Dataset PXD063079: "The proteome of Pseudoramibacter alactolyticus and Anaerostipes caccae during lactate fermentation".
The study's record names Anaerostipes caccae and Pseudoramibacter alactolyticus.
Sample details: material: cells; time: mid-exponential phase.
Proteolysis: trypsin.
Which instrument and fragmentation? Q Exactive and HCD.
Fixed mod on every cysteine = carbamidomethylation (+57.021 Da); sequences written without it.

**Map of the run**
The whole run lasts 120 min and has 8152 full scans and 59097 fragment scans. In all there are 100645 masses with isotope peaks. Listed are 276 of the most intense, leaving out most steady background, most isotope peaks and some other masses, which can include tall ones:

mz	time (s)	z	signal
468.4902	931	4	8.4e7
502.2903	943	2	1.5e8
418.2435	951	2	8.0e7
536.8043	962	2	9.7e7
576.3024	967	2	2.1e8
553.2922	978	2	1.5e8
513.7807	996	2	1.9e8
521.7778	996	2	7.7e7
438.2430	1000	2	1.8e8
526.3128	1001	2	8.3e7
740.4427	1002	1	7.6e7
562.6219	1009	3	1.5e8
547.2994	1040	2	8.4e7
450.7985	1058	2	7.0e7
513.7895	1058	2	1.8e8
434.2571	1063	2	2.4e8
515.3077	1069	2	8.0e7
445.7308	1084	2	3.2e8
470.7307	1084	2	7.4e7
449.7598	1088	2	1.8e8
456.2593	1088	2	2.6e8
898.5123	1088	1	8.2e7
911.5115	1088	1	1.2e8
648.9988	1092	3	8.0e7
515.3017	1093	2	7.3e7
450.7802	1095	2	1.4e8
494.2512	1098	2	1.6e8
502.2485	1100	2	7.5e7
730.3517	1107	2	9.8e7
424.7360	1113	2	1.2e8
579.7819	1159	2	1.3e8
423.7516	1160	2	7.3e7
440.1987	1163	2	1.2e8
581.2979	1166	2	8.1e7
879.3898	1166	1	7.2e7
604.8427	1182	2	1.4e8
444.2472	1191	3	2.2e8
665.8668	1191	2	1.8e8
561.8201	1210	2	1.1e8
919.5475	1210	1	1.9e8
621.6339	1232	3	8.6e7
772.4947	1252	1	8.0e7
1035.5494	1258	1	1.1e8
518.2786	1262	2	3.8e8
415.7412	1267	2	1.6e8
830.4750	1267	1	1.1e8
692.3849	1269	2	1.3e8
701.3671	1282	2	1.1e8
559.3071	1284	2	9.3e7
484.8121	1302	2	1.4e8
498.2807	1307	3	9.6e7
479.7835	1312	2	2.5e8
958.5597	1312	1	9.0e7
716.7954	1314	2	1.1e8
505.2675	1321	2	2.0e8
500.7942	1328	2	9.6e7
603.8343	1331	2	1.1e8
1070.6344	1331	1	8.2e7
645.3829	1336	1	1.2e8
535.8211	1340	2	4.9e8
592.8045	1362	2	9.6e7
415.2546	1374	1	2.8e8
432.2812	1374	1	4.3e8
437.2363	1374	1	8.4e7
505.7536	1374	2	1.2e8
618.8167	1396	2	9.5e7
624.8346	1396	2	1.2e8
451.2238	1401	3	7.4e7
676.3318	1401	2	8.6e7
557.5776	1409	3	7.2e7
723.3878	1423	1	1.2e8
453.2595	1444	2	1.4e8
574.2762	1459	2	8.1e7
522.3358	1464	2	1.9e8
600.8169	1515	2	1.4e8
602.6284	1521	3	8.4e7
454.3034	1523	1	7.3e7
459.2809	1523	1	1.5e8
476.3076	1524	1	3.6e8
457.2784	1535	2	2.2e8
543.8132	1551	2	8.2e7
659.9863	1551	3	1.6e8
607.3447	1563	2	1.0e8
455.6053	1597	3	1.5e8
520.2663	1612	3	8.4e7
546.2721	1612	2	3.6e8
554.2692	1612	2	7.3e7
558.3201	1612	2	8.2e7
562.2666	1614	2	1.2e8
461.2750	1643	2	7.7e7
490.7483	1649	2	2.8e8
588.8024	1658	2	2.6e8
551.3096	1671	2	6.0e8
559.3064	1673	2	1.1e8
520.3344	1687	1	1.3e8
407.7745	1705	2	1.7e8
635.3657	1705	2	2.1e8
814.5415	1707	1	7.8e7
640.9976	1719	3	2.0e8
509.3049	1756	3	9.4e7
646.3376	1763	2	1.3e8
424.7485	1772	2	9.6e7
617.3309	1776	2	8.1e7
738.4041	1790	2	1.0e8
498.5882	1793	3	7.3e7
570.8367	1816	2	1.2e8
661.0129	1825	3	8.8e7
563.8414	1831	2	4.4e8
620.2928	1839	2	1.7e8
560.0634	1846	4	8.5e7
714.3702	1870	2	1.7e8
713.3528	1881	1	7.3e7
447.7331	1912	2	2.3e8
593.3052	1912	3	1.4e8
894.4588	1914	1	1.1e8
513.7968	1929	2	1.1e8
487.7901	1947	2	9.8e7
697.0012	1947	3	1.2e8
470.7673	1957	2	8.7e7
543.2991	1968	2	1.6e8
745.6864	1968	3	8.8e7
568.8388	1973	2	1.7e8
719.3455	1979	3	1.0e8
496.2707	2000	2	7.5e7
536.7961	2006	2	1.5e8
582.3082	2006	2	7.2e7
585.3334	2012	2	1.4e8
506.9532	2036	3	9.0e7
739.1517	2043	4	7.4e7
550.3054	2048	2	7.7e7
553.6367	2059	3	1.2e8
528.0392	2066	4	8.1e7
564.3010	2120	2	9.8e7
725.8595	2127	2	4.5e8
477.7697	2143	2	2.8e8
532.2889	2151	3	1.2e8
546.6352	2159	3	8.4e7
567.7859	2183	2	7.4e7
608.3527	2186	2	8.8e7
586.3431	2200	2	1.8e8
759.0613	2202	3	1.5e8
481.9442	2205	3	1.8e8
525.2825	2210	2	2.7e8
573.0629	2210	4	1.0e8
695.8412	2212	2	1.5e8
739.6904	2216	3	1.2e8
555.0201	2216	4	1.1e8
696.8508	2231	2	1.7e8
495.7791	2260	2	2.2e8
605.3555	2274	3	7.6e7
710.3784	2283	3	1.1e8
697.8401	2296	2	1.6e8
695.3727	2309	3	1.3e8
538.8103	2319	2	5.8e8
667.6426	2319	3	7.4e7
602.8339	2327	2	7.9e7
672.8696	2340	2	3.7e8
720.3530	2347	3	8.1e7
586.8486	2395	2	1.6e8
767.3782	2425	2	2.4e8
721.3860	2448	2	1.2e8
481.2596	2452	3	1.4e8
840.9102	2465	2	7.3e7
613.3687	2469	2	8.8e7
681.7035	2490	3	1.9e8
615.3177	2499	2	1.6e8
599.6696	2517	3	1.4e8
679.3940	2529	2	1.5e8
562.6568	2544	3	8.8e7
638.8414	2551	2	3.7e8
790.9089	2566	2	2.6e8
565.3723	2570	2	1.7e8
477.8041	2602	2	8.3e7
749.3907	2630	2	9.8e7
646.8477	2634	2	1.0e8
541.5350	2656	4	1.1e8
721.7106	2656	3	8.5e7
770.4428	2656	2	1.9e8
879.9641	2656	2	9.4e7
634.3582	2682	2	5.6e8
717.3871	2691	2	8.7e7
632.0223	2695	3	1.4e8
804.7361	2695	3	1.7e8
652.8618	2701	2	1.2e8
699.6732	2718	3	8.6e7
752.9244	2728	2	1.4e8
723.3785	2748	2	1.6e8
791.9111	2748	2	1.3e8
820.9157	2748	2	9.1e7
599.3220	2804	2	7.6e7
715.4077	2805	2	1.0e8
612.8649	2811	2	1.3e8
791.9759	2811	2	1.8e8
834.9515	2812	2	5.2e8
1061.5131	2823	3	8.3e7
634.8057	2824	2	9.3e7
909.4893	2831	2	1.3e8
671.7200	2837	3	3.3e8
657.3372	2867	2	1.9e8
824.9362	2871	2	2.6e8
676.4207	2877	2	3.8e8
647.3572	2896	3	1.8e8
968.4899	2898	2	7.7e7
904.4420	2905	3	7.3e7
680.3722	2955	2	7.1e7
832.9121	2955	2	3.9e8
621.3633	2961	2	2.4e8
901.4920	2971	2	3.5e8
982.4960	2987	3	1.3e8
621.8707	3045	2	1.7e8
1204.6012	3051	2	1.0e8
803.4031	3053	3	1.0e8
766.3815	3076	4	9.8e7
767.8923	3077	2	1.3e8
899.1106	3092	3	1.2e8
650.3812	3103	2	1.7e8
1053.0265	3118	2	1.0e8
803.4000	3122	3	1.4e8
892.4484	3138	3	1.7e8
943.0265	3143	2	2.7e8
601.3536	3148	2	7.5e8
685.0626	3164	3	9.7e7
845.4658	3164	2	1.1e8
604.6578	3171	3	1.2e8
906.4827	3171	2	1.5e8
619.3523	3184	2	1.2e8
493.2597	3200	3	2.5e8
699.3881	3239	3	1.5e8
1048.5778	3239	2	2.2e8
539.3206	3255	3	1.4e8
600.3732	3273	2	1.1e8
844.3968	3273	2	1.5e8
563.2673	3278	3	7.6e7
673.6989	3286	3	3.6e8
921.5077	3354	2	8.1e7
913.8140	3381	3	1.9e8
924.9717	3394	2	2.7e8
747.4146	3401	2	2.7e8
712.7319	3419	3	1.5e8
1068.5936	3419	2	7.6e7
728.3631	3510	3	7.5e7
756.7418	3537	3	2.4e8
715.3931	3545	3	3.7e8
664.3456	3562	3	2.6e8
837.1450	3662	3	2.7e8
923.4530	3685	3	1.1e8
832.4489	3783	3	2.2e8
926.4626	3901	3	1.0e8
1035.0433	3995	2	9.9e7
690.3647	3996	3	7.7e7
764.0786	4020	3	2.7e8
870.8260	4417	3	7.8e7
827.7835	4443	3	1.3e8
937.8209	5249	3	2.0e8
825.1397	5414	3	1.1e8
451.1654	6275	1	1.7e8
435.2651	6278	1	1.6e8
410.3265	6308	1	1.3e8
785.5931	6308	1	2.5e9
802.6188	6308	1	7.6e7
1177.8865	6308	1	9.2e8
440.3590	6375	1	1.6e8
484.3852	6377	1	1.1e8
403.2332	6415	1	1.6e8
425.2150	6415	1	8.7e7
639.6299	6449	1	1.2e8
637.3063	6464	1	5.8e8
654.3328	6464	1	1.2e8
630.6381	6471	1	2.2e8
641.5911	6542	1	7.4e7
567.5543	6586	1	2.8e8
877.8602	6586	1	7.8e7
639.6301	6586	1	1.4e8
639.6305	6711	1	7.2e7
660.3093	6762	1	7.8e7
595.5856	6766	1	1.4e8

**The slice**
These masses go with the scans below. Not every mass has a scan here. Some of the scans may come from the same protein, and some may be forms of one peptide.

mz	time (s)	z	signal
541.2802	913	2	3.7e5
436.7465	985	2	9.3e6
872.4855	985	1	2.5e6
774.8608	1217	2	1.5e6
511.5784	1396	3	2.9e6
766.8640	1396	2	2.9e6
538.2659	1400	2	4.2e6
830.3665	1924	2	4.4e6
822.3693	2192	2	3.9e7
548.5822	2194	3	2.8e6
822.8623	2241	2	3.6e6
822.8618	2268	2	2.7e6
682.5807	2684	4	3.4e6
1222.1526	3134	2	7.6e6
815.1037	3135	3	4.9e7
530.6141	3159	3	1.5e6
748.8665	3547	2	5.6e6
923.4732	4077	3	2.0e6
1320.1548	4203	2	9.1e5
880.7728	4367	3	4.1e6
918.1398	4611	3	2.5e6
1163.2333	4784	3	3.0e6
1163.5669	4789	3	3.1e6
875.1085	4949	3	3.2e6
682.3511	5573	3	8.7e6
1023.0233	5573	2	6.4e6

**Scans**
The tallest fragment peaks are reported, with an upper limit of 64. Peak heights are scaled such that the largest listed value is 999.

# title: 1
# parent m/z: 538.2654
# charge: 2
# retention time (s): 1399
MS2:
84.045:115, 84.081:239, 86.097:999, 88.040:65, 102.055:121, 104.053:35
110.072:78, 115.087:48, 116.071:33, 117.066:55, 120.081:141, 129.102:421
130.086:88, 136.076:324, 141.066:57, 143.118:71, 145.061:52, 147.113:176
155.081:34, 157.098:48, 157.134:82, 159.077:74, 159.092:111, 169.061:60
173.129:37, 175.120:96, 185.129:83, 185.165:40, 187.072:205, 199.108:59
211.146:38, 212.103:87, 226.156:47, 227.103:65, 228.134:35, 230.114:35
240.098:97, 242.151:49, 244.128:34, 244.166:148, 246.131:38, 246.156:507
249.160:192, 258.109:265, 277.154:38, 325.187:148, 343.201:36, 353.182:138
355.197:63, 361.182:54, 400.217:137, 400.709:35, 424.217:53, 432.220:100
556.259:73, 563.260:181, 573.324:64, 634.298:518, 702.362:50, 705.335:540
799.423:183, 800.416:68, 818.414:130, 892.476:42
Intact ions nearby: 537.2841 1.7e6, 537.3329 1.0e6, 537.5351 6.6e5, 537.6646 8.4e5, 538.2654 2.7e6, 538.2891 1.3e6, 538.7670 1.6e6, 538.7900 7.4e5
Assignment: EGALAAMADAR [0.99]
Source protein: Kinase, PfkB family (ANACAC_00494, B0MAB9, Anaerostipes caccae)
Interpreted peaks: 84.05 imm E-H2O; 86.10 imm L/I; 88.04 imm D; 102.06 a1; 104.05 imm M; 157.13 internal AL-CO; 159.08 a2; 169.06 b2-H2O; 175.12 y1; 185.13 internal AL; 187.07 b2; 230.11 a3; 240.10 b3-H2O; 242.15 internal GAL; 246.16 y2; 258.11 b3; 353.18 b4-H2O; 361.18 y3; 400.71 y8-H2O++; 424.22 b5-H2O; 432.22 y4; 563.26 y5; 634.30 y6; 705.34 y7; 800.42 y8-H2O; 818.41 y8

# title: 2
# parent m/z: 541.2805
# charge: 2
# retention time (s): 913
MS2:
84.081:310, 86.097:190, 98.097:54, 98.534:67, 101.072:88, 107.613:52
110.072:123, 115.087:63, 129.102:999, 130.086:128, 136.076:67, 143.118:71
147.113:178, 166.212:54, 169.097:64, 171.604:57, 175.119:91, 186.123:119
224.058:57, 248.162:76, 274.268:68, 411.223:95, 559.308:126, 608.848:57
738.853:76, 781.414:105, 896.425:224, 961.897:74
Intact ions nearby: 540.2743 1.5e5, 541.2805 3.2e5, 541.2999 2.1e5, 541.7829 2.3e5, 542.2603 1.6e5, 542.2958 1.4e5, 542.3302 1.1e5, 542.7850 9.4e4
Assignment: GKDGAEIYTK [0.99]
Source protein: Kinase, PfkB family (ANACAC_00494, B0MAB9, Anaerostipes caccae)
Interpreted peaks: 84.08 imm K-NH3; 86.10 imm L/I; 129.10 y1-H2O; 130.09 y1-NH3; 136.08 imm Y; 147.11 y1; 169.10 b2-NH3; 186.12 b2; 248.16 y2; 411.22 y3; 781.41 y7; 896.43 y8

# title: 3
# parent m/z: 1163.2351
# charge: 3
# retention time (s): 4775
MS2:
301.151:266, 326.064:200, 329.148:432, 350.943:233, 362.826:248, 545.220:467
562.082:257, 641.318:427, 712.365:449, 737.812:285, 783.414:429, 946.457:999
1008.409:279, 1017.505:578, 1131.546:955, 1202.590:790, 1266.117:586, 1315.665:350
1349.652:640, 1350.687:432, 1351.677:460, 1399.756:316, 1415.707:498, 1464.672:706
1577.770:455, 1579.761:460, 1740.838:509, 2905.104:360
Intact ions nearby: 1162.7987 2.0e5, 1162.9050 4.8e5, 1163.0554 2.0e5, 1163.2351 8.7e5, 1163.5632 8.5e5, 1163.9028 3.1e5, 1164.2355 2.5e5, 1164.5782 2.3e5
Assignment: DNVTDLEAVNFGTLKEYLDFANAYAAYTTTR isolated at M+1 [0.70]; alternatively DNVTDLEAVN[Deamidated]FGTLKEYLDFANAYAAYTTTR [0.20]
The 1 Da shift has two readings: isotope or deamidation.
Source protein: Kinase, PfkB family (ANACAC_00494, B0MAB9, Anaerostipes caccae)
Interpreted peaks under the best match: 301.15 a3; 329.15 b3; 545.22 b5; 641.32 y5; 712.37 y6; 783.41 y7; 946.46 y8; 1017.51 y9; 1131.55 y10; 1202.59 y11; 1349.65 y12; 1350.69 y24++; 1464.67 y13; 1577.77 y14; 1579.76 y28++; 1740.84 y15

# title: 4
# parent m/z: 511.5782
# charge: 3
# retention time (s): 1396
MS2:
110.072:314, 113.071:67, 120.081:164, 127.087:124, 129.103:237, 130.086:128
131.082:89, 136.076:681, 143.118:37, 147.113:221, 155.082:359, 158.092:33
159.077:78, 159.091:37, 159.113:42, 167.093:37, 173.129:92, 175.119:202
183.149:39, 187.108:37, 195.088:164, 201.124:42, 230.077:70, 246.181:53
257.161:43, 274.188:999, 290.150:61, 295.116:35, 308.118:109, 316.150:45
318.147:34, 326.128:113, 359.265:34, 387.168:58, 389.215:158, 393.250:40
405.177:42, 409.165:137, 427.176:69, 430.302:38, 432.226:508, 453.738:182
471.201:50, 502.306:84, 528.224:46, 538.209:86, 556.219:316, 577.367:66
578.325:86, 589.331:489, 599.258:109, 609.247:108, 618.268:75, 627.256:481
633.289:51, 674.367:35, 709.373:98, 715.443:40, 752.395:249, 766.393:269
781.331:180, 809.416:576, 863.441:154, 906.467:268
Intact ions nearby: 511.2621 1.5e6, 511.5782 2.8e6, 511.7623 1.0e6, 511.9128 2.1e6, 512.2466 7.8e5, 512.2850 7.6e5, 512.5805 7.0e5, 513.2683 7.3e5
Assignment: HGMTEAPGYSIDVR [0.99]
Source protein: Kinase, PfkB family (ANACAC_00494, B0MAB9, Anaerostipes caccae)
Interpreted peaks: 110.07 imm H; 127.09 internal PG-CO; 136.08 imm Y; 155.08 internal PG; 158.09 y1-NH3; 167.09 a2; 173.13 internal SI-CO; 175.12 y1; 195.09 b2; 201.12 internal SI; 257.16 y2-NH3; 274.19 y2; 308.12 b3-H2O; 316.15 internal SID; 318.15 internal PGY; 326.13 b3; 389.22 y3; 405.18 internal PGYS; 409.17 b4-H2O; 427.18 b4; 453.74 y8++; 528.22 a5; 538.21 b5-H2O; 556.22 b5; 589.33 y5; 599.26 a6; 609.25 b6-H2O; 627.26 b6; 633.29 internal PGYSID; 752.40 y6; 781.33 b8; 809.42 y7; 906.47 y8

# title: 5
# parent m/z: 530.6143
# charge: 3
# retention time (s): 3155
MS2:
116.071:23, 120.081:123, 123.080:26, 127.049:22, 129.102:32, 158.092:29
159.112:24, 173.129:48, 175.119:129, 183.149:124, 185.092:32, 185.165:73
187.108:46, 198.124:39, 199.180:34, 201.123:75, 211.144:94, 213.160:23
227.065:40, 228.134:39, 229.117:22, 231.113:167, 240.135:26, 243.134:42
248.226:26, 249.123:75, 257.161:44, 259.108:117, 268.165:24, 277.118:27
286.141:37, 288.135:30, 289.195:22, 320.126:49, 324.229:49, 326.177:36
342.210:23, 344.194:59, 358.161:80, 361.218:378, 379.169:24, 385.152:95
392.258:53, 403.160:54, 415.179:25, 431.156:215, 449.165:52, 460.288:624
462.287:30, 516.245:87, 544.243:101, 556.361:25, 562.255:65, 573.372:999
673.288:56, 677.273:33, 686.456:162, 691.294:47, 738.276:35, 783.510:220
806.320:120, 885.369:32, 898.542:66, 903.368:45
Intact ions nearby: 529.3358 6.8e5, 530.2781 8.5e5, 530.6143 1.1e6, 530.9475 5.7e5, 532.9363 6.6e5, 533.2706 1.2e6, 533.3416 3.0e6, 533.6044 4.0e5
Assignment: EFGDLEDPLLVSVR isolated at M+1 [0.99]
Source protein: Pyruvate, phosphate dikinase (ppdK, B0MAG9, Anaerostipes caccae)
Interpreted peaks: 120.08 imm F; 158.09 y1-NH3; 159.11 internal VS-CO; 175.12 y1; 183.15 internal PL-CO; 185.17 internal LV-CO; 187.11 internal VS; 201.12 internal DL-CO; 211.14 internal PL; 213.16 internal LV; 229.12 internal DL; 243.13 internal LE; 249.12 a2; 257.16 y2-NH3; 259.11 b2-H2O; 277.12 b2; 286.14 internal GDL; 320.13 internal FGD; 324.23 internal PLL; 344.19 y3-NH3; 358.16 internal DLE; 361.22 y3; 392.26 y7++; 431.16 b4-H2O; 449.17 b4; 460.29 y4; 544.24 b5-H2O; 562.26 b5; 573.37 y5; 673.29 b6-H2O; 686.46 y6; 691.29 b6; 783.51 y7; 806.32 b7; 885.37 b8-H2O; 898.54 y8; 903.37 b8

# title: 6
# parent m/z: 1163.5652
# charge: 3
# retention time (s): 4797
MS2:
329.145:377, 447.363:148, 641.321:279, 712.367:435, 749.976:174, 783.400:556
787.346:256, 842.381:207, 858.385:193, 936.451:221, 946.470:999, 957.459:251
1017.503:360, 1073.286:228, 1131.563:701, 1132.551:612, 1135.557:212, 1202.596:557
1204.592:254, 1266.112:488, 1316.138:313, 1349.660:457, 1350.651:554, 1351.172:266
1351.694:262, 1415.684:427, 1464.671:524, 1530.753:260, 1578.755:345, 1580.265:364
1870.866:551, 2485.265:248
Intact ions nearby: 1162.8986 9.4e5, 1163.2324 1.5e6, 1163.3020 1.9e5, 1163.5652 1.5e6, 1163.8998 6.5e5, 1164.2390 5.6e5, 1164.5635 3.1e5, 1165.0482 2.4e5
Assignment: DNVTDLEAVN[Deamidated]FGTLKEYLDFANAYAAYTTTR isolated at M+1 [0.90]
Source protein: Kinase, PfkB family (ANACAC_00494, B0MAB9, Anaerostipes caccae)
Interpreted peaks: 329.15 b3; 641.32 y5; 712.37 y6; 783.40 y7; 787.35 b7; 858.39 b8; 946.47 y8; 957.46 b9; 1017.50 y9; 1131.56 y10; 1202.60 y11; 1266.11 y22++; 1349.66 y12; 1351.17 y24++; 1415.68 y25++; 1464.67 y13; 1580.27 y28++

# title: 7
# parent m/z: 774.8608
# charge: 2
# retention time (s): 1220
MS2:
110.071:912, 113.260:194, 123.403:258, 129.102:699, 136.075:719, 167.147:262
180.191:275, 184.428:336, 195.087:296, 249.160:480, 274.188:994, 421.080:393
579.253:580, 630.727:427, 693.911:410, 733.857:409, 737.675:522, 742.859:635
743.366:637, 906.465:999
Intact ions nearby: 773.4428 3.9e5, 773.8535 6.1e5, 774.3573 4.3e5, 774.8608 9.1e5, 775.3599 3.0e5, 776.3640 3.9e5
Relative to scan 4, this peptide measures about 15.99 Da heavier. Shared peaks include that scan's b2, y2 and y8.
Assignment: HGM[Oxidation]TEAPGYSIDVR [0.60]
Source protein: Kinase, PfkB family (ANACAC_00494, B0MAB9, Anaerostipes caccae), if the peptide is right
Interpreted peaks: 110.07 imm H; 136.08 imm Y; 195.09 b2; 274.19 y2; 579.25 b6-CH4SO; 742.86 p-CH4SO++; 743.37 p-CH4SO++ isotope; 906.47 y8

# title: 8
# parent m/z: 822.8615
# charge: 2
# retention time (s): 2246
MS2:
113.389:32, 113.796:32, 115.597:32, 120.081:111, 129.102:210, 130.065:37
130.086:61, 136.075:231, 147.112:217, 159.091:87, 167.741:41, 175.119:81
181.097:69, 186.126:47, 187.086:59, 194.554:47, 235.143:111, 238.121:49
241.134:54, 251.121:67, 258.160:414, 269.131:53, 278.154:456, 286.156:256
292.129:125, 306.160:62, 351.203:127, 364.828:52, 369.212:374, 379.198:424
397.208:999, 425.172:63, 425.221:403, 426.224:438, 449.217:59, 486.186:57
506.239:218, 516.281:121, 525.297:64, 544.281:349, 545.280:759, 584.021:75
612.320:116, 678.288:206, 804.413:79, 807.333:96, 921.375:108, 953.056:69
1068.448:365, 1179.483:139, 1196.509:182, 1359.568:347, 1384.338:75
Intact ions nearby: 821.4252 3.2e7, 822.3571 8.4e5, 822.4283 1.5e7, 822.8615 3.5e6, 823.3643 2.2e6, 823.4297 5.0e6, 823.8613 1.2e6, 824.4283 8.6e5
Assignment: WVYQFNEGN[Deamidated]AEMR [0.98]
Source protein: Pyruvate, phosphate dikinase (ppdK, B0MAG9, Anaerostipes caccae)
Interpreted peaks: 120.08 imm F; 136.08 imm Y; 159.09 imm W; 175.12 y1; 258.16 a2; 286.16 b2; 306.16 y2; 449.22 b3; 506.24 y4; 678.29 y6; 807.33 y7; 921.38 y8; 1068.45 y9; 1179.48 y10-NH3; 1196.51 y10; 1359.57 y11

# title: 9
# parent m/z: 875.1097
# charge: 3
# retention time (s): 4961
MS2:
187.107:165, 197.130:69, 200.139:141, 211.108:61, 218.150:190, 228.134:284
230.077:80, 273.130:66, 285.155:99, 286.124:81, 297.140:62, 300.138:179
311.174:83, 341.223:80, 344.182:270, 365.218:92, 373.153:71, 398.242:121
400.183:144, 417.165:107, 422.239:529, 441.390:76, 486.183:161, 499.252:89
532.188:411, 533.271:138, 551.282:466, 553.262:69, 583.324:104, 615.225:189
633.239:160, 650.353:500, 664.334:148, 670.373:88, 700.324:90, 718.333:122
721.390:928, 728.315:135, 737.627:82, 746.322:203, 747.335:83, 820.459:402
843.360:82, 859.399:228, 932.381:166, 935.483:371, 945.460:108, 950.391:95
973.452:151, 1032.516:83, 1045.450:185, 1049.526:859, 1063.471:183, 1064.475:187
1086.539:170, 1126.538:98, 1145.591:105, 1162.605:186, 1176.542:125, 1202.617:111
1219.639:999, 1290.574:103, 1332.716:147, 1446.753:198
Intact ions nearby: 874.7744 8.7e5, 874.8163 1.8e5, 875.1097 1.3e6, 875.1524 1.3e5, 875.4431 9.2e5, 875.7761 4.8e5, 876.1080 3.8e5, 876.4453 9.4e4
Assignment: VSMPGMMDTILNLGLNDVAVEGFAK isolated at M+1 [0.99]
Source protein: Pyruvate, phosphate dikinase (ppdK, B0MAG9, Anaerostipes caccae)
Interpreted peaks: 187.11 b2; 200.14 y2-H2O; 218.15 y2; 228.13 internal LN; 230.08 internal ND; 285.16 internal NLG; 286.12 internal MPG; 300.14 b3-H2O; 365.22 y3; 373.15 internal SMPG; 398.24 internal LNLG; 400.18 internal GLND; 417.17 internal MPGM; 422.24 y4; 532.19 internal PGMMD; 533.27 y5-H2O; 551.28 y5; 633.24 internal PGMMDT; 650.35 y6; 721.39 y7; 820.46 y8; 932.38 b9-H2O; 935.48 y9; 950.39 b9; 1032.52 y10-NH3; 1045.45 b10-H2O; 1049.53 y10; 1063.47 b10; 1064.48 b10 isotope; 1145.59 y11-NH3; 1162.61 y11; 1176.54 b11; 1202.62 y12-NH3; 1219.64 y12; 1290.57 b12; 1332.72 y13; 1446.75 y14

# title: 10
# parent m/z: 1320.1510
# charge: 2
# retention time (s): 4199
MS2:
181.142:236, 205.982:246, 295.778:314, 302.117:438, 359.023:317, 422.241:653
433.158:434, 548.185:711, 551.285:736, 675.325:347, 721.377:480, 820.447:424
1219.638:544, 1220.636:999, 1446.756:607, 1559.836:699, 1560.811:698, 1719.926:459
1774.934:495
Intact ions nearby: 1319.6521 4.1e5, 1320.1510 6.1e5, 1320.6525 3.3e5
Assignment: VSMP[Oxidation]GMMDTILNLGLNDVAVEGFAK isolated at M+1 [0.35]; alternatively VSMPGMM[Oxidation]DTILNLGLNDVAVEGFAK isolated at M+1 [0.25]; alternatively VSMPGM[Oxidation]MDTILNLGLNDVAVEGFAK isolated at M+1 [0.20]; alternatively VSM[Oxidation]PGMMDTILNLGLNDVAVEGFAK isolated at M+1 [0.10]
These differ only in where the modification sits.
Source protein: Pyruvate, phosphate dikinase (ppdK, B0MAG9, Anaerostipes caccae)
Interpreted peaks under the best match: 302.12 internal MP[Oxidation]G; 422.24 y4; 433.16 internal MP[Oxidation]GM; 548.19 internal P[Oxidation]GMMD; 551.29 y5; 721.38 y7; 820.45 y8; 1219.64 y12; 1220.64 y12 isotope; 1446.76 y14; 1559.84 y15

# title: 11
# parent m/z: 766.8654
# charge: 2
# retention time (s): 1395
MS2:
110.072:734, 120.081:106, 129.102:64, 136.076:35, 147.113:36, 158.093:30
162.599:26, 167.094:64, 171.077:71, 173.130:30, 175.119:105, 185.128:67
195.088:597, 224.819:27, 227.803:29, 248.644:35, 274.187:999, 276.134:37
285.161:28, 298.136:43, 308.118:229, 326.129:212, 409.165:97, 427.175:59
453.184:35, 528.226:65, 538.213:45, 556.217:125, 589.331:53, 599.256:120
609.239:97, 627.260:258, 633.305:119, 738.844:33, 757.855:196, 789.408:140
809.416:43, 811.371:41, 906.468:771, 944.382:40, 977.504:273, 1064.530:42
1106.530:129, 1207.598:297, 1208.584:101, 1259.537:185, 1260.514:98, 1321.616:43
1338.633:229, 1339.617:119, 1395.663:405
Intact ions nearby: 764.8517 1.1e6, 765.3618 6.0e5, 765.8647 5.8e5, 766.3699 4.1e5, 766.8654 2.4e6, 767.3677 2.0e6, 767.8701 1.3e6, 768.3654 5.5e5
The same neutral mass as scan 4, at another charge and at about the same time. The peaks in common include scan 4's b4, b5, b6, y1, y2, y5, y7 and y8.
Assignment: HGMTEAPGYSIDVR [0.99]
Source protein: Kinase, PfkB family (ANACAC_00494, B0MAB9, Anaerostipes caccae)
Interpreted peaks: 110.07 imm H; 136.08 imm Y; 158.09 y1-NH3; 167.09 a2; 175.12 y1; 195.09 b2; 274.19 y2; 298.14 a3; 308.12 b3-H2O; 326.13 b3; 409.17 b4-H2O; 427.18 b4; 528.23 a5; 538.21 b5-H2O; 556.22 b5; 589.33 y5; 609.24 b6-H2O; 627.26 b6; 757.86 p-H2O++; 809.42 y7; 906.47 y8; 977.50 y9; 1207.60 y11; 1259.54 b12; 1321.62 y12-NH3; 1338.63 y12; 1395.66 y13

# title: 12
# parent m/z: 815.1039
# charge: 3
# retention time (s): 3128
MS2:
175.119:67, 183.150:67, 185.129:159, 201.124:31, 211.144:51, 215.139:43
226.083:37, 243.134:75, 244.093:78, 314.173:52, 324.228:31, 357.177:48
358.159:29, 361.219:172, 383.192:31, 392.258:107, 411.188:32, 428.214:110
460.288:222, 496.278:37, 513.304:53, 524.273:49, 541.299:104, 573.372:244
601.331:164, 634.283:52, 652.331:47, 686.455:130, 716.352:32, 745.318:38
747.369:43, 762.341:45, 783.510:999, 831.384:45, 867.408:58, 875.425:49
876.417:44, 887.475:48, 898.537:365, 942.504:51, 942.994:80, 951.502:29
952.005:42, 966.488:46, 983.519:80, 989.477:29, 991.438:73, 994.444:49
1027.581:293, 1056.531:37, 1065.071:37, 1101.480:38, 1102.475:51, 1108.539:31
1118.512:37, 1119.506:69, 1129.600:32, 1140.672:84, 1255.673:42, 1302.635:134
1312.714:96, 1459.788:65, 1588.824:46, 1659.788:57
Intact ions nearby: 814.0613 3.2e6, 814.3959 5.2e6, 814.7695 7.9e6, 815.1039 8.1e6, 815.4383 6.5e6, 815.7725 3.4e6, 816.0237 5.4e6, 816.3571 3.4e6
Assignment: ALENIQGKEFGDLEDPLLVSVR isolated at M+1 [0.99]
Source protein: Pyruvate, phosphate dikinase (ppdK, B0MAG9, Anaerostipes caccae)
Interpreted peaks: 175.12 y1; 183.15 internal PL-CO; 185.13 b2; 211.14 internal PL; 215.14 internal LE-CO; 226.08 internal EN-H2O; 243.13 internal LE; 244.09 internal EN; 314.17 b3; 324.23 internal PLL; 357.18 internal LEN; 358.16 internal DLE; 361.22 y3; 392.26 y7++; 411.19 b4-NH3; 428.21 b4; 460.29 y4; 513.30 a5; 524.27 b5-NH3; 541.30 b5; 573.37 y5; 652.33 b6-NH3; 686.46 y6; 783.51 y7; 887.48 y16++; 898.54 y8; 942.50 y17-H2O++; 942.99 y17-NH3++; 951.50 y17++; 952.01 y17++ isotope; 966.49 b9-NH3; 983.52 b9; 1027.58 y9; 1065.07 y19++; 1129.60 y20++; 1140.67 y10; 1302.64 b12; 1312.71 y12; 1459.79 y13; 1588.82 y14; 1659.79 b15

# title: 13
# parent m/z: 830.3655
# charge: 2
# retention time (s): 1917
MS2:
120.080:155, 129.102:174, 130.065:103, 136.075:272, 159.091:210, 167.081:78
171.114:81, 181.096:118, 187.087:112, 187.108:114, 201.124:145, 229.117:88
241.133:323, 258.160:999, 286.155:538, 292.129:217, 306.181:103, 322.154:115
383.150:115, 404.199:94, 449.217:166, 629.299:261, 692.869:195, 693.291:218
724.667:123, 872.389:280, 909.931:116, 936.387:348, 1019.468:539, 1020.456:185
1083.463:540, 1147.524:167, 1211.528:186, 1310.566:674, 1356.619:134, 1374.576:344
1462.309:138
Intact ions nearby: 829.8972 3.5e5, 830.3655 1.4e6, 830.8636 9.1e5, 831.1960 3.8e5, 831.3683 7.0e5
Against scan 8, the neutral mass is about 15.01 Da heavier. Shared peaks include that scan's b2 and b3. Moved by the same mass: scan 8's y6 to 693.29, y8 to 936.39, y9 to 1083.46, y10 to 1211.53, y11 to 1374.58.
Assignment: WVYQFNEGNAEM[Oxidation]R [0.99]
Source protein: Pyruvate, phosphate dikinase (ppdK, B0MAG9, Anaerostipes caccae)
Interpreted peaks: 120.08 imm F; 136.08 imm Y; 159.09 imm W; 258.16 a2; 286.16 b2; 292.13 internal YQ; 322.15 y2; 449.22 b3; 629.30 y6-CH4SO; 693.29 y6; 872.39 y8-CH4SO; 936.39 y8; 1083.46 y9; 1211.53 y10; 1374.58 y11

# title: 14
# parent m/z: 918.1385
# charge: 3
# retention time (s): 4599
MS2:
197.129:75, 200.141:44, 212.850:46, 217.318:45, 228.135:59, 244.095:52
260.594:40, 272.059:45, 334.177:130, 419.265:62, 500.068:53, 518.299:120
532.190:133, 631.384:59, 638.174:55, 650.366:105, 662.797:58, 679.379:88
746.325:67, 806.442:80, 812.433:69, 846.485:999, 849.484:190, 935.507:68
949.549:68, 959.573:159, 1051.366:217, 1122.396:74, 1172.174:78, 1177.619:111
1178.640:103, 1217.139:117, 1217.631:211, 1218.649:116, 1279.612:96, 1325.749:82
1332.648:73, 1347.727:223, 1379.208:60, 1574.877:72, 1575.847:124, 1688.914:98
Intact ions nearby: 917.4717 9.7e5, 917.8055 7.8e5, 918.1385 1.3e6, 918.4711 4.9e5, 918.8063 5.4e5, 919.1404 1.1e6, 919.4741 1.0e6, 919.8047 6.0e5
Assignment: VSMPGMMDTILN[Deamidated]LGLNDVAVEGFAKK isolated at M+1 [0.70]; alternatively VSMPGMMDTILNLGLNDVAVEGFAKK isolated at M+2 [0.20]
The 1 Da shift has two readings: isotope or deamidation.
Source protein: Pyruvate, phosphate dikinase (ppdK, B0MAG9, Anaerostipes caccae)
Interpreted peaks under the best match: 532.19 internal PGMMD; 679.38 y6; 849.48 y8; 1177.62 y11; 1217.63 y23++; 1347.73 y13; 1575.85 y15; 1688.91 y16

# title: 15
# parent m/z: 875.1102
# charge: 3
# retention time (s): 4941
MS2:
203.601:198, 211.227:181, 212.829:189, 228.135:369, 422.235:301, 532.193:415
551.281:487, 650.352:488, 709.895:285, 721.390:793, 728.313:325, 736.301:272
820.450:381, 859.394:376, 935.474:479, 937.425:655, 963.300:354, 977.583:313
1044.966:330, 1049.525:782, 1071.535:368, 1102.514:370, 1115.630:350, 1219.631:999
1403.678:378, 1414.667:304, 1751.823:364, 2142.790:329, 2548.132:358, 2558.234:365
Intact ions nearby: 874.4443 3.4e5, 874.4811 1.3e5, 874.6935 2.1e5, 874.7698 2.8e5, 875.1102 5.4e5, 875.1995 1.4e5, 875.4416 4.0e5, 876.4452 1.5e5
Assignment: VSMPGMMDTILNLGLNDVAVEGFAK isolated at M+1 [0.90]
Source protein: Pyruvate, phosphate dikinase (ppdK, B0MAG9, Anaerostipes caccae)
Interpreted peaks: 228.14 internal LN; 422.24 y4; 551.28 y5; 650.35 y6; 721.39 y7; 820.45 y8; 935.47 y9; 1049.53 y10; 1219.63 y12; 1403.68 b13

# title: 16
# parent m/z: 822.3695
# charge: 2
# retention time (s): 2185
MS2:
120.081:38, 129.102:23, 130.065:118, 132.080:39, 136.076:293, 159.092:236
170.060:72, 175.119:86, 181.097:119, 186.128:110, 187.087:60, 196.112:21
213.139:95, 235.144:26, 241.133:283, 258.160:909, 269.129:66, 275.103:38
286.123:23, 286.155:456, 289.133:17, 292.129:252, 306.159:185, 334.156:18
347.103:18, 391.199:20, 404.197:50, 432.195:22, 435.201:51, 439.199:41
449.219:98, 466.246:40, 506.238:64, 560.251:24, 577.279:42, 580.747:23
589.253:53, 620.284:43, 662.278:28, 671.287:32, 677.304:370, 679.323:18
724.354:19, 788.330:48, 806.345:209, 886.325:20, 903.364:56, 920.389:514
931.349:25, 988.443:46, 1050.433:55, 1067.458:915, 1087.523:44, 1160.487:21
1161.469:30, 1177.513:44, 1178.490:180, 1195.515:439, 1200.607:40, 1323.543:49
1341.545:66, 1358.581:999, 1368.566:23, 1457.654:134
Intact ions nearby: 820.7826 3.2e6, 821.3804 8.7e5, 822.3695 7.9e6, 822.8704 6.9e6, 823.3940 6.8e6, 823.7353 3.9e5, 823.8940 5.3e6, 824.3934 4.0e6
Compared with scan 8, this peptide measures about 0.98 Da lighter. Recurring here: that scan's b2, b3, y1, y2 and y4. Shifted by that mass: scan 8's y6 to 677.30, y7 to 806.35, y8 to 920.39, y9 to 1067.46, y10 to 1195.52.
Assignment: WVYQFNEGNAEMR [0.99]
Source protein: Pyruvate, phosphate dikinase (ppdK, B0MAG9, Anaerostipes caccae)
Interpreted peaks: 120.08 imm F; 136.08 imm Y; 159.09 imm W; 175.12 y1; 258.16 a2; 286.16 b2; 289.13 y2-NH3; 292.13 internal YQ; 306.16 y2; 391.20 internal VYQ; 435.20 y3; 439.20 internal YQF; 449.22 b3; 506.24 y4; 560.25 b4-NH3; 577.28 b4; 589.25 y10-H2O++; 620.28 y5; 671.29 y11-NH3++; 677.30 y6; 788.33 y7-H2O; 806.35 y7; 903.36 y8-NH3; 920.39 y8; 1050.43 y9-NH3; 1067.46 y9; 1177.51 y10-H2O; 1178.49 y10-NH3; 1195.52 y10; 1341.55 y11-NH3; 1358.58 y11; 1457.65 y12

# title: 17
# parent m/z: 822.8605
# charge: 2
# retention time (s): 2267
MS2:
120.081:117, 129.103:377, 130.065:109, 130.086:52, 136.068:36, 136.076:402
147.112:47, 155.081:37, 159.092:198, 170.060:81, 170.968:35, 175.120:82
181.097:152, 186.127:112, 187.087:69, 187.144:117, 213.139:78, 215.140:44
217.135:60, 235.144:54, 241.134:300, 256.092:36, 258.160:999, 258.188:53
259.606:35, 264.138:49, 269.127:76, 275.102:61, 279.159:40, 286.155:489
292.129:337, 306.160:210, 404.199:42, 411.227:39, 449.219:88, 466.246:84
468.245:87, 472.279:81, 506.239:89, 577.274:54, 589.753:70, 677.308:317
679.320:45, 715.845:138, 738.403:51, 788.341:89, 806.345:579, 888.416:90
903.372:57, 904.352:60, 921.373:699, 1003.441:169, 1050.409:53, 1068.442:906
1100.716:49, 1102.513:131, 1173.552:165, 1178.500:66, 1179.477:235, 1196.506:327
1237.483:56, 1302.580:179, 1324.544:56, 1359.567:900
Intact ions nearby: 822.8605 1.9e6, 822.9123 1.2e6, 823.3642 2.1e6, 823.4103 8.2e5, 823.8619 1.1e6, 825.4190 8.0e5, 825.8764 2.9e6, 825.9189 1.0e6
Same precursor as scan 8 and at about the same time. A modification may sit on another residue here, which would move the fragments between the two sites. Recurring here: scan 8's b3, y1, y2, y4, y8, y9, y10 and y11.
Assignment: WVYQFN[Deamidated]EGNAEMR [0.99]
Source protein: Pyruvate, phosphate dikinase (ppdK, B0MAG9, Anaerostipes caccae)
Interpreted peaks: 120.08 imm F; 136.08 imm Y; 159.09 imm W; 175.12 y1; 258.16 a2; 286.16 b2; 292.13 internal YQ; 306.16 y2; 449.22 b3; 506.24 y4; 577.27 b4; 589.75 y10-H2O++; 677.31 y6; 788.34 y7-H2O; 806.35 y7; 903.37 y8-H2O; 904.35 y8-NH3; 921.37 y8; 1068.44 y9; 1178.50 y10-H2O; 1179.48 y10-NH3; 1196.51 y10; 1359.57 y11

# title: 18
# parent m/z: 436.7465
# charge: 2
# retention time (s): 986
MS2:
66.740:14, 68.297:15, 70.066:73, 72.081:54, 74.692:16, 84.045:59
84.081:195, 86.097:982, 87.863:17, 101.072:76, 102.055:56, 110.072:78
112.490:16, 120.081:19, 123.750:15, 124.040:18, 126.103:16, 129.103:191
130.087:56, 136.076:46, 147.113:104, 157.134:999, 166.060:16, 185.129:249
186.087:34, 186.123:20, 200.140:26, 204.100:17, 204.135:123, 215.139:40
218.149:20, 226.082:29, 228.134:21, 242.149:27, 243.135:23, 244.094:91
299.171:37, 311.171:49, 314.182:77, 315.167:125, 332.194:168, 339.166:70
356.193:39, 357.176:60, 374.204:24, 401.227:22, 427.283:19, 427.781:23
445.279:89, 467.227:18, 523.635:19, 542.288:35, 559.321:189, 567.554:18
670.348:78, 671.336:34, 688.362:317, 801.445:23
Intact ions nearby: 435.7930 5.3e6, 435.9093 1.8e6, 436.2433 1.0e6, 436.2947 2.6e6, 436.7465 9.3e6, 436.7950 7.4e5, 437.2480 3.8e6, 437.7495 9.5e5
Assignment: ALENIQGK [0.99]
Source protein: Pyruvate, phosphate dikinase (ppdK, B0MAG9, Anaerostipes caccae)
Interpreted peaks: 84.05 imm E-H2O; 84.08 imm K-NH3; 86.10 imm L/I; 101.07 imm Q; 102.06 imm E; 129.10 y1-H2O; 130.09 y1-NH3; 147.11 y1; 157.13 a2; 185.13 b2; 186.09 internal QG; 186.12 y2-H2O; 200.14 internal NI-CO; 204.14 y2; 215.14 internal LE-CO; 226.08 internal EN-H2O; 228.13 internal NI; 242.15 internal IQ; 243.14 internal LE; 244.09 internal EN; 299.17 internal IQG; 314.18 y3-H2O; 315.17 y3-NH3; 332.19 y3; 339.17 internal LEN-H2O; 356.19 internal NIQ; 357.18 internal LEN; 401.23 y7++; 445.28 y4; 542.29 y5-NH3; 559.32 y5; 670.35 y6-H2O; 671.34 y6-NH3; 688.36 y6; 801.45 y7

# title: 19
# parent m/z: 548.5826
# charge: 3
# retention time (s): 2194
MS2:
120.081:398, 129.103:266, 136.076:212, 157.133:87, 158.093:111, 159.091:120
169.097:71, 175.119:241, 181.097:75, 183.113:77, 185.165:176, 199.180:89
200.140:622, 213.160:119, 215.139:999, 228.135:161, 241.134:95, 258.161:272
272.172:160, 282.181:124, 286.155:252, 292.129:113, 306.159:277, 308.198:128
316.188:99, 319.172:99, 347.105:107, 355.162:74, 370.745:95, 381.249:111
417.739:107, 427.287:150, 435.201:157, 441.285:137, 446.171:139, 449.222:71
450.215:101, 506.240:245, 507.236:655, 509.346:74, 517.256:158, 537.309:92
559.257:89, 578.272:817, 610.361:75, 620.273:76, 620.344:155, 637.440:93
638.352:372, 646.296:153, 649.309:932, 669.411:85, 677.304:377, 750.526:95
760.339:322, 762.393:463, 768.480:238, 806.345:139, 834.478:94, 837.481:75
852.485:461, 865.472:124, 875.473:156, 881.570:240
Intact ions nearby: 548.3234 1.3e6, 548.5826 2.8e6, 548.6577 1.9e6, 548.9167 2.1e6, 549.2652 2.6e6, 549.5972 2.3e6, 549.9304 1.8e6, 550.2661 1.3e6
The same neutral mass as scan 16, in a different charge state and at about the same time. The peaks in common include scan 16's b2, b3, y1, y2, y3, y4, y6 and y7.
Assignment: WVYQFNEGNAEMR [0.99]
Source protein: Pyruvate, phosphate dikinase (ppdK, B0MAG9, Anaerostipes caccae)
Interpreted peaks: 120.08 imm F; 136.08 imm Y; 158.09 y1-NH3; 159.09 imm W; 175.12 y1; 258.16 a2; 286.16 b2; 306.16 y2; 435.20 y3; 446.17 internal NAEM; 449.22 b3; 506.24 y4; 677.30 y6; 806.35 y7
Another precursor seems to contribute: MKKPALVILAAGMGSR (3+, m/z 548.32): 319.17 y3; 450.22 y4; 507.24 y5; 578.27 y6; 649.31 y7; 669.41 b6; 762.39 y8; 768.48 b7; 875.47 y9; 881.57 b8

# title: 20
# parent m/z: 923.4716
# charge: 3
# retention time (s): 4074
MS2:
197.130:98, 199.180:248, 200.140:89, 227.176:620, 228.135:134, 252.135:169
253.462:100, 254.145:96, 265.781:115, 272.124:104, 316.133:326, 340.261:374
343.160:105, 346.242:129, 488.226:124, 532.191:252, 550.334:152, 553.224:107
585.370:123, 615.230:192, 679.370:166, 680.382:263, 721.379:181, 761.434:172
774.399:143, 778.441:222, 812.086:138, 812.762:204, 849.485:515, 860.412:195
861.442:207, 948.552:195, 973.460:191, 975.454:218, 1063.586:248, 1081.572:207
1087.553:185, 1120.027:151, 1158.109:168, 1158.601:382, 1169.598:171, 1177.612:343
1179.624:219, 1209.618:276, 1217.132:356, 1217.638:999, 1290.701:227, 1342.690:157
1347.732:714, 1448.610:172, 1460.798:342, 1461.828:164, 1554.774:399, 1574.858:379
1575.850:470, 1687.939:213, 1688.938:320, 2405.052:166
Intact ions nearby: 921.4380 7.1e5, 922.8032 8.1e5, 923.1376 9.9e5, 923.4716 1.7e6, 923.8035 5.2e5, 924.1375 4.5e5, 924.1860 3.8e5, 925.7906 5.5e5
Assignment: VSM[Oxidation]PGMMDTILNLGLNDVAVEGFAKK isolated at M+2 [0.98]
Source protein: Pyruvate, phosphate dikinase (ppdK, B0MAG9, Anaerostipes caccae)
Interpreted peaks: 316.13 b3-H2O; 343.16 internal LND; 346.24 y3; 488.23 b5; 532.19 internal PGMMD; 550.33 y5; 679.37 y6; 761.43 y7-NH3; 778.44 y7; 849.49 y8; 948.55 y9; 1063.59 y10; 1177.61 y11; 1217.13 y23++; 1217.64 y23++ isotope; 1290.70 y12; 1347.73 y13; 1460.80 y14; 1574.86 y15; 1575.85 y15 isotope; 1687.94 y16; 1688.94 y16 isotope

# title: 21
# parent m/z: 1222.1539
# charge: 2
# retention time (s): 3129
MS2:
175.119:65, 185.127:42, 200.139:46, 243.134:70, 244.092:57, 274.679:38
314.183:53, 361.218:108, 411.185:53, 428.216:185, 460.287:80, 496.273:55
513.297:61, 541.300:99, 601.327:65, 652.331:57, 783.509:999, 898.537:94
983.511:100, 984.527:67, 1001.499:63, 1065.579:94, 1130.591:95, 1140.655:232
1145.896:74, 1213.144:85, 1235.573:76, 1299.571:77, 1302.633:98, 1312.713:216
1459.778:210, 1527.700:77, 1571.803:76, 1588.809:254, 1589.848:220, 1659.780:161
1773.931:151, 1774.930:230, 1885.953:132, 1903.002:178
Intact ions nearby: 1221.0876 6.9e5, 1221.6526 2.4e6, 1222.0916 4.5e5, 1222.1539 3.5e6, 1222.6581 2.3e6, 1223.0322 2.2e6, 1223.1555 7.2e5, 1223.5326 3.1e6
Assignment: ALENIQGKEFGDLEDPLLVSVR isolated at M+1 [0.99]
Source protein: Pyruvate, phosphate dikinase (ppdK, B0MAG9, Anaerostipes caccae)
Interpreted peaks: 175.12 y1; 185.13 b2; 243.13 internal LE; 244.09 internal EN; 314.18 internal QGK; 361.22 y3; 411.19 b4-NH3; 428.22 b4; 460.29 y4; 541.30 b5; 652.33 b6-NH3; 783.51 y7; 898.54 y8; 983.51 b9; 1130.59 b10; 1140.66 y10; 1213.14 p-NH3++; 1302.63 b12; 1312.71 y12; 1459.78 y13; 1571.80 y14-NH3; 1588.81 y14; 1659.78 b15; 1773.93 y16; 1774.93 y16 isotope

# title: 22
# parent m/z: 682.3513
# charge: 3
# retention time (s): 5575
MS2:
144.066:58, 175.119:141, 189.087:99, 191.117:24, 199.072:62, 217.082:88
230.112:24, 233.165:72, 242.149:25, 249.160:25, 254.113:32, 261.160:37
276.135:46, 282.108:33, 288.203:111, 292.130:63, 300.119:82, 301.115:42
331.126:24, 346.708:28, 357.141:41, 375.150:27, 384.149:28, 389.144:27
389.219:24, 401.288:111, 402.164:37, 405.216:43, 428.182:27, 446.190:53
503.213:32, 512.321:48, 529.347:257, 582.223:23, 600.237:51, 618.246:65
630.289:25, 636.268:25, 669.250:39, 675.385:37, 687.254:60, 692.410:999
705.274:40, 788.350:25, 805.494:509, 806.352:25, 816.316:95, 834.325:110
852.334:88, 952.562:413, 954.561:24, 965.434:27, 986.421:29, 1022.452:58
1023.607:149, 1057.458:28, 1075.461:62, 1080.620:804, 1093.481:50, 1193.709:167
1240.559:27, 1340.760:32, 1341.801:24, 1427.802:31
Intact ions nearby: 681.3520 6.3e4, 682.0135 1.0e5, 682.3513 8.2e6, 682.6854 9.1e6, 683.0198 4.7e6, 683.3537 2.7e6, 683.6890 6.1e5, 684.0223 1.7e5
Assignment: DTTGAGDSFIGAFLYQLLR [0.99]
Source protein: Kinase, PfkB family (ANACAC_00494, B0MAB9, Anaerostipes caccae)
Interpreted peaks: 175.12 y1; 189.09 a2; 199.07 b2-H2O; 217.08 b2; 230.11 internal TGA; 233.17 internal FI-CO; 242.15 internal QL; 261.16 internal FI; 276.14 internal GAF; 288.20 y2; 292.13 internal YQ; 300.12 b3-H2O; 301.12 internal GAGD; 331.13 internal AGDS; 346.71 y5++; 357.14 b4-H2O; 375.15 b4; 389.22 internal FIGA; 401.29 y3; 405.22 internal LYQ; 428.18 b5-H2O; 446.19 b5; 503.21 b6; 512.32 y4-NH3; 529.35 y4; 600.24 b7-H2O; 618.25 b7; 675.39 y5-NH3; 687.25 b8-H2O; 692.41 y5; 705.27 b8; 805.49 y6; 834.33 b9-H2O; 852.33 b9; 952.56 y7; 965.43 b10; 1022.45 b11; 1023.61 y8; 1075.46 b12-H2O; 1080.62 y9; 1093.48 b12; 1193.71 y10; 1240.56 b13; 1340.76 y11; 1427.80 y12

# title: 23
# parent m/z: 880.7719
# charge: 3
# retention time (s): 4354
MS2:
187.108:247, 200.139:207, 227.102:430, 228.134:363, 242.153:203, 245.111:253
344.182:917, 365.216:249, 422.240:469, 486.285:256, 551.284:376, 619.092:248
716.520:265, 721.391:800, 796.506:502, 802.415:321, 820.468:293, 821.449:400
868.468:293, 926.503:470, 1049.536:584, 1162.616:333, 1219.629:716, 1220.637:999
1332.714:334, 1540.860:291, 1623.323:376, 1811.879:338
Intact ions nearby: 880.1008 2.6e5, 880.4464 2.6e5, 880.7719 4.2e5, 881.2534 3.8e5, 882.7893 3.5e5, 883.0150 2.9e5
Assignment: VSMP[Oxidation]GMMDTILNLGLNDVAVEGFAK isolated at M+2 [0.35]; alternatively VSMPGMM[Oxidation]DTILNLGLNDVAVEGFAK isolated at M+2 [0.20]; alternatively VSMPGM[Oxidation]MDTILNLGLNDVAVEGFAK isolated at M+2 [0.20]; alternatively VSM[Oxidation]PGMMDTILNLGLNDVAVEGFAK isolated at M+2 [0.10]
These differ only in where the modification sits.
Source protein: Pyruvate, phosphate dikinase (ppdK, B0MAG9, Anaerostipes caccae)
Interpreted peaks under the best match: 187.11 b2; 200.14 y2-H2O; 365.22 y3; 422.24 y4; 551.28 y5; 721.39 y7; 820.47 y8; 1049.54 y10; 1162.62 y11; 1219.63 y12; 1220.64 y12 isotope; 1332.71 y13

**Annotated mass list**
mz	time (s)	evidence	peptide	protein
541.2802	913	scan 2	GKDGAEIYTK	Kinase, PfkB family (B0MAB9)
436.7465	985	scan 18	ALENIQGK	ppdK
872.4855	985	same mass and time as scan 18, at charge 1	ALENIQGK	ppdK
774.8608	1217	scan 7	HGM[Oxidation]TEAPGYSIDVR (uncertain)	Kinase, PfkB family (B0MAB9), if the peptide is right
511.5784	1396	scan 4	HGMTEAPGYSIDVR	Kinase, PfkB family (B0MAB9)
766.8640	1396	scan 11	HGMTEAPGYSIDVR	Kinase, PfkB family (B0MAB9)
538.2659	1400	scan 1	EGALAAMADAR	Kinase, PfkB family (B0MAB9)
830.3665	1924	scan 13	WVYQFNEGNAEM[Oxidation]R	ppdK
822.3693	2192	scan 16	WVYQFNEGNAEMR	ppdK
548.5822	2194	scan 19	WVYQFNEGNAEMR	ppdK
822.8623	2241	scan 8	WVYQFNEGN[Deamidated]AEMR	ppdK
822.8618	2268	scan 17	WVYQFN[Deamidated]EGNAEMR	ppdK
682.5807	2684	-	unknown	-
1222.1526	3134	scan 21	ALENIQGKEFGDLEDPLLVSVR isolated at M+1	ppdK
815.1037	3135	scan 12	ALENIQGKEFGDLEDPLLVSVR isolated at M+1	ppdK
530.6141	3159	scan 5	EFGDLEDPLLVSVR isolated at M+1	ppdK
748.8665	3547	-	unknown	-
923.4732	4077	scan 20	VSM[Oxidation]PGMMDTILNLGLNDVAVEGFAKK isolated at M+2	ppdK
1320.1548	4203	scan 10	VSMP[Oxidation]GMMDTILNLGLNDVAVEGFAK isolated at M+1 (site uncertain)	ppdK
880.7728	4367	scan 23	VSMP[Oxidation]GMMDTILNLGLNDVAVEGFAK isolated at M+2 (site uncertain)	ppdK
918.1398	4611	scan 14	VSMPGMMDTILN[Deamidated]LGLNDVAVEGFAKK isolated at M+1 (uncertain)	ppdK
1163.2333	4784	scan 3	DNVTDLEAVNFGTLKEYLDFANAYAAYTTTR isolated at M+1 (uncertain)	Kinase, PfkB family (B0MAB9)
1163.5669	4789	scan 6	DNVTDLEAVN[Deamidated]FGTLKEYLDFANAYAAYTTTR isolated at M+1	Kinase, PfkB family (B0MAB9)
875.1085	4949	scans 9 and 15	VSMPGMMDTILNLGLNDVAVEGFAK isolated at M+1	ppdK
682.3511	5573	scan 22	DTTGAGDSFIGAFLYQLLR	Kinase, PfkB family (B0MAB9)
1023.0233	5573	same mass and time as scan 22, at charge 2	DTTGAGDSFIGAFLYQLLR	Kinase, PfkB family (B0MAB9)

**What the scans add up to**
- Scans 1, 2, 3, 4, 6, 11 and 22: 5 peptides of Kinase, PfkB family (ANACAC_00494, B0MAB9, Anaerostipes caccae). These scans cover residues 229-313 of its 323 residues. Scan 7 may belong here too.
- Scans 5, 8, 9, 10, 12, 13, 14, 15, 16, 17, 18, 19, 20, 21 and 23: 6 peptides of Pyruvate, phosphate dikinase (ppdK, B0MAG9, Anaerostipes caccae). These scans cover residues 5-17, 72-93 and 98-123 of its 874 residues.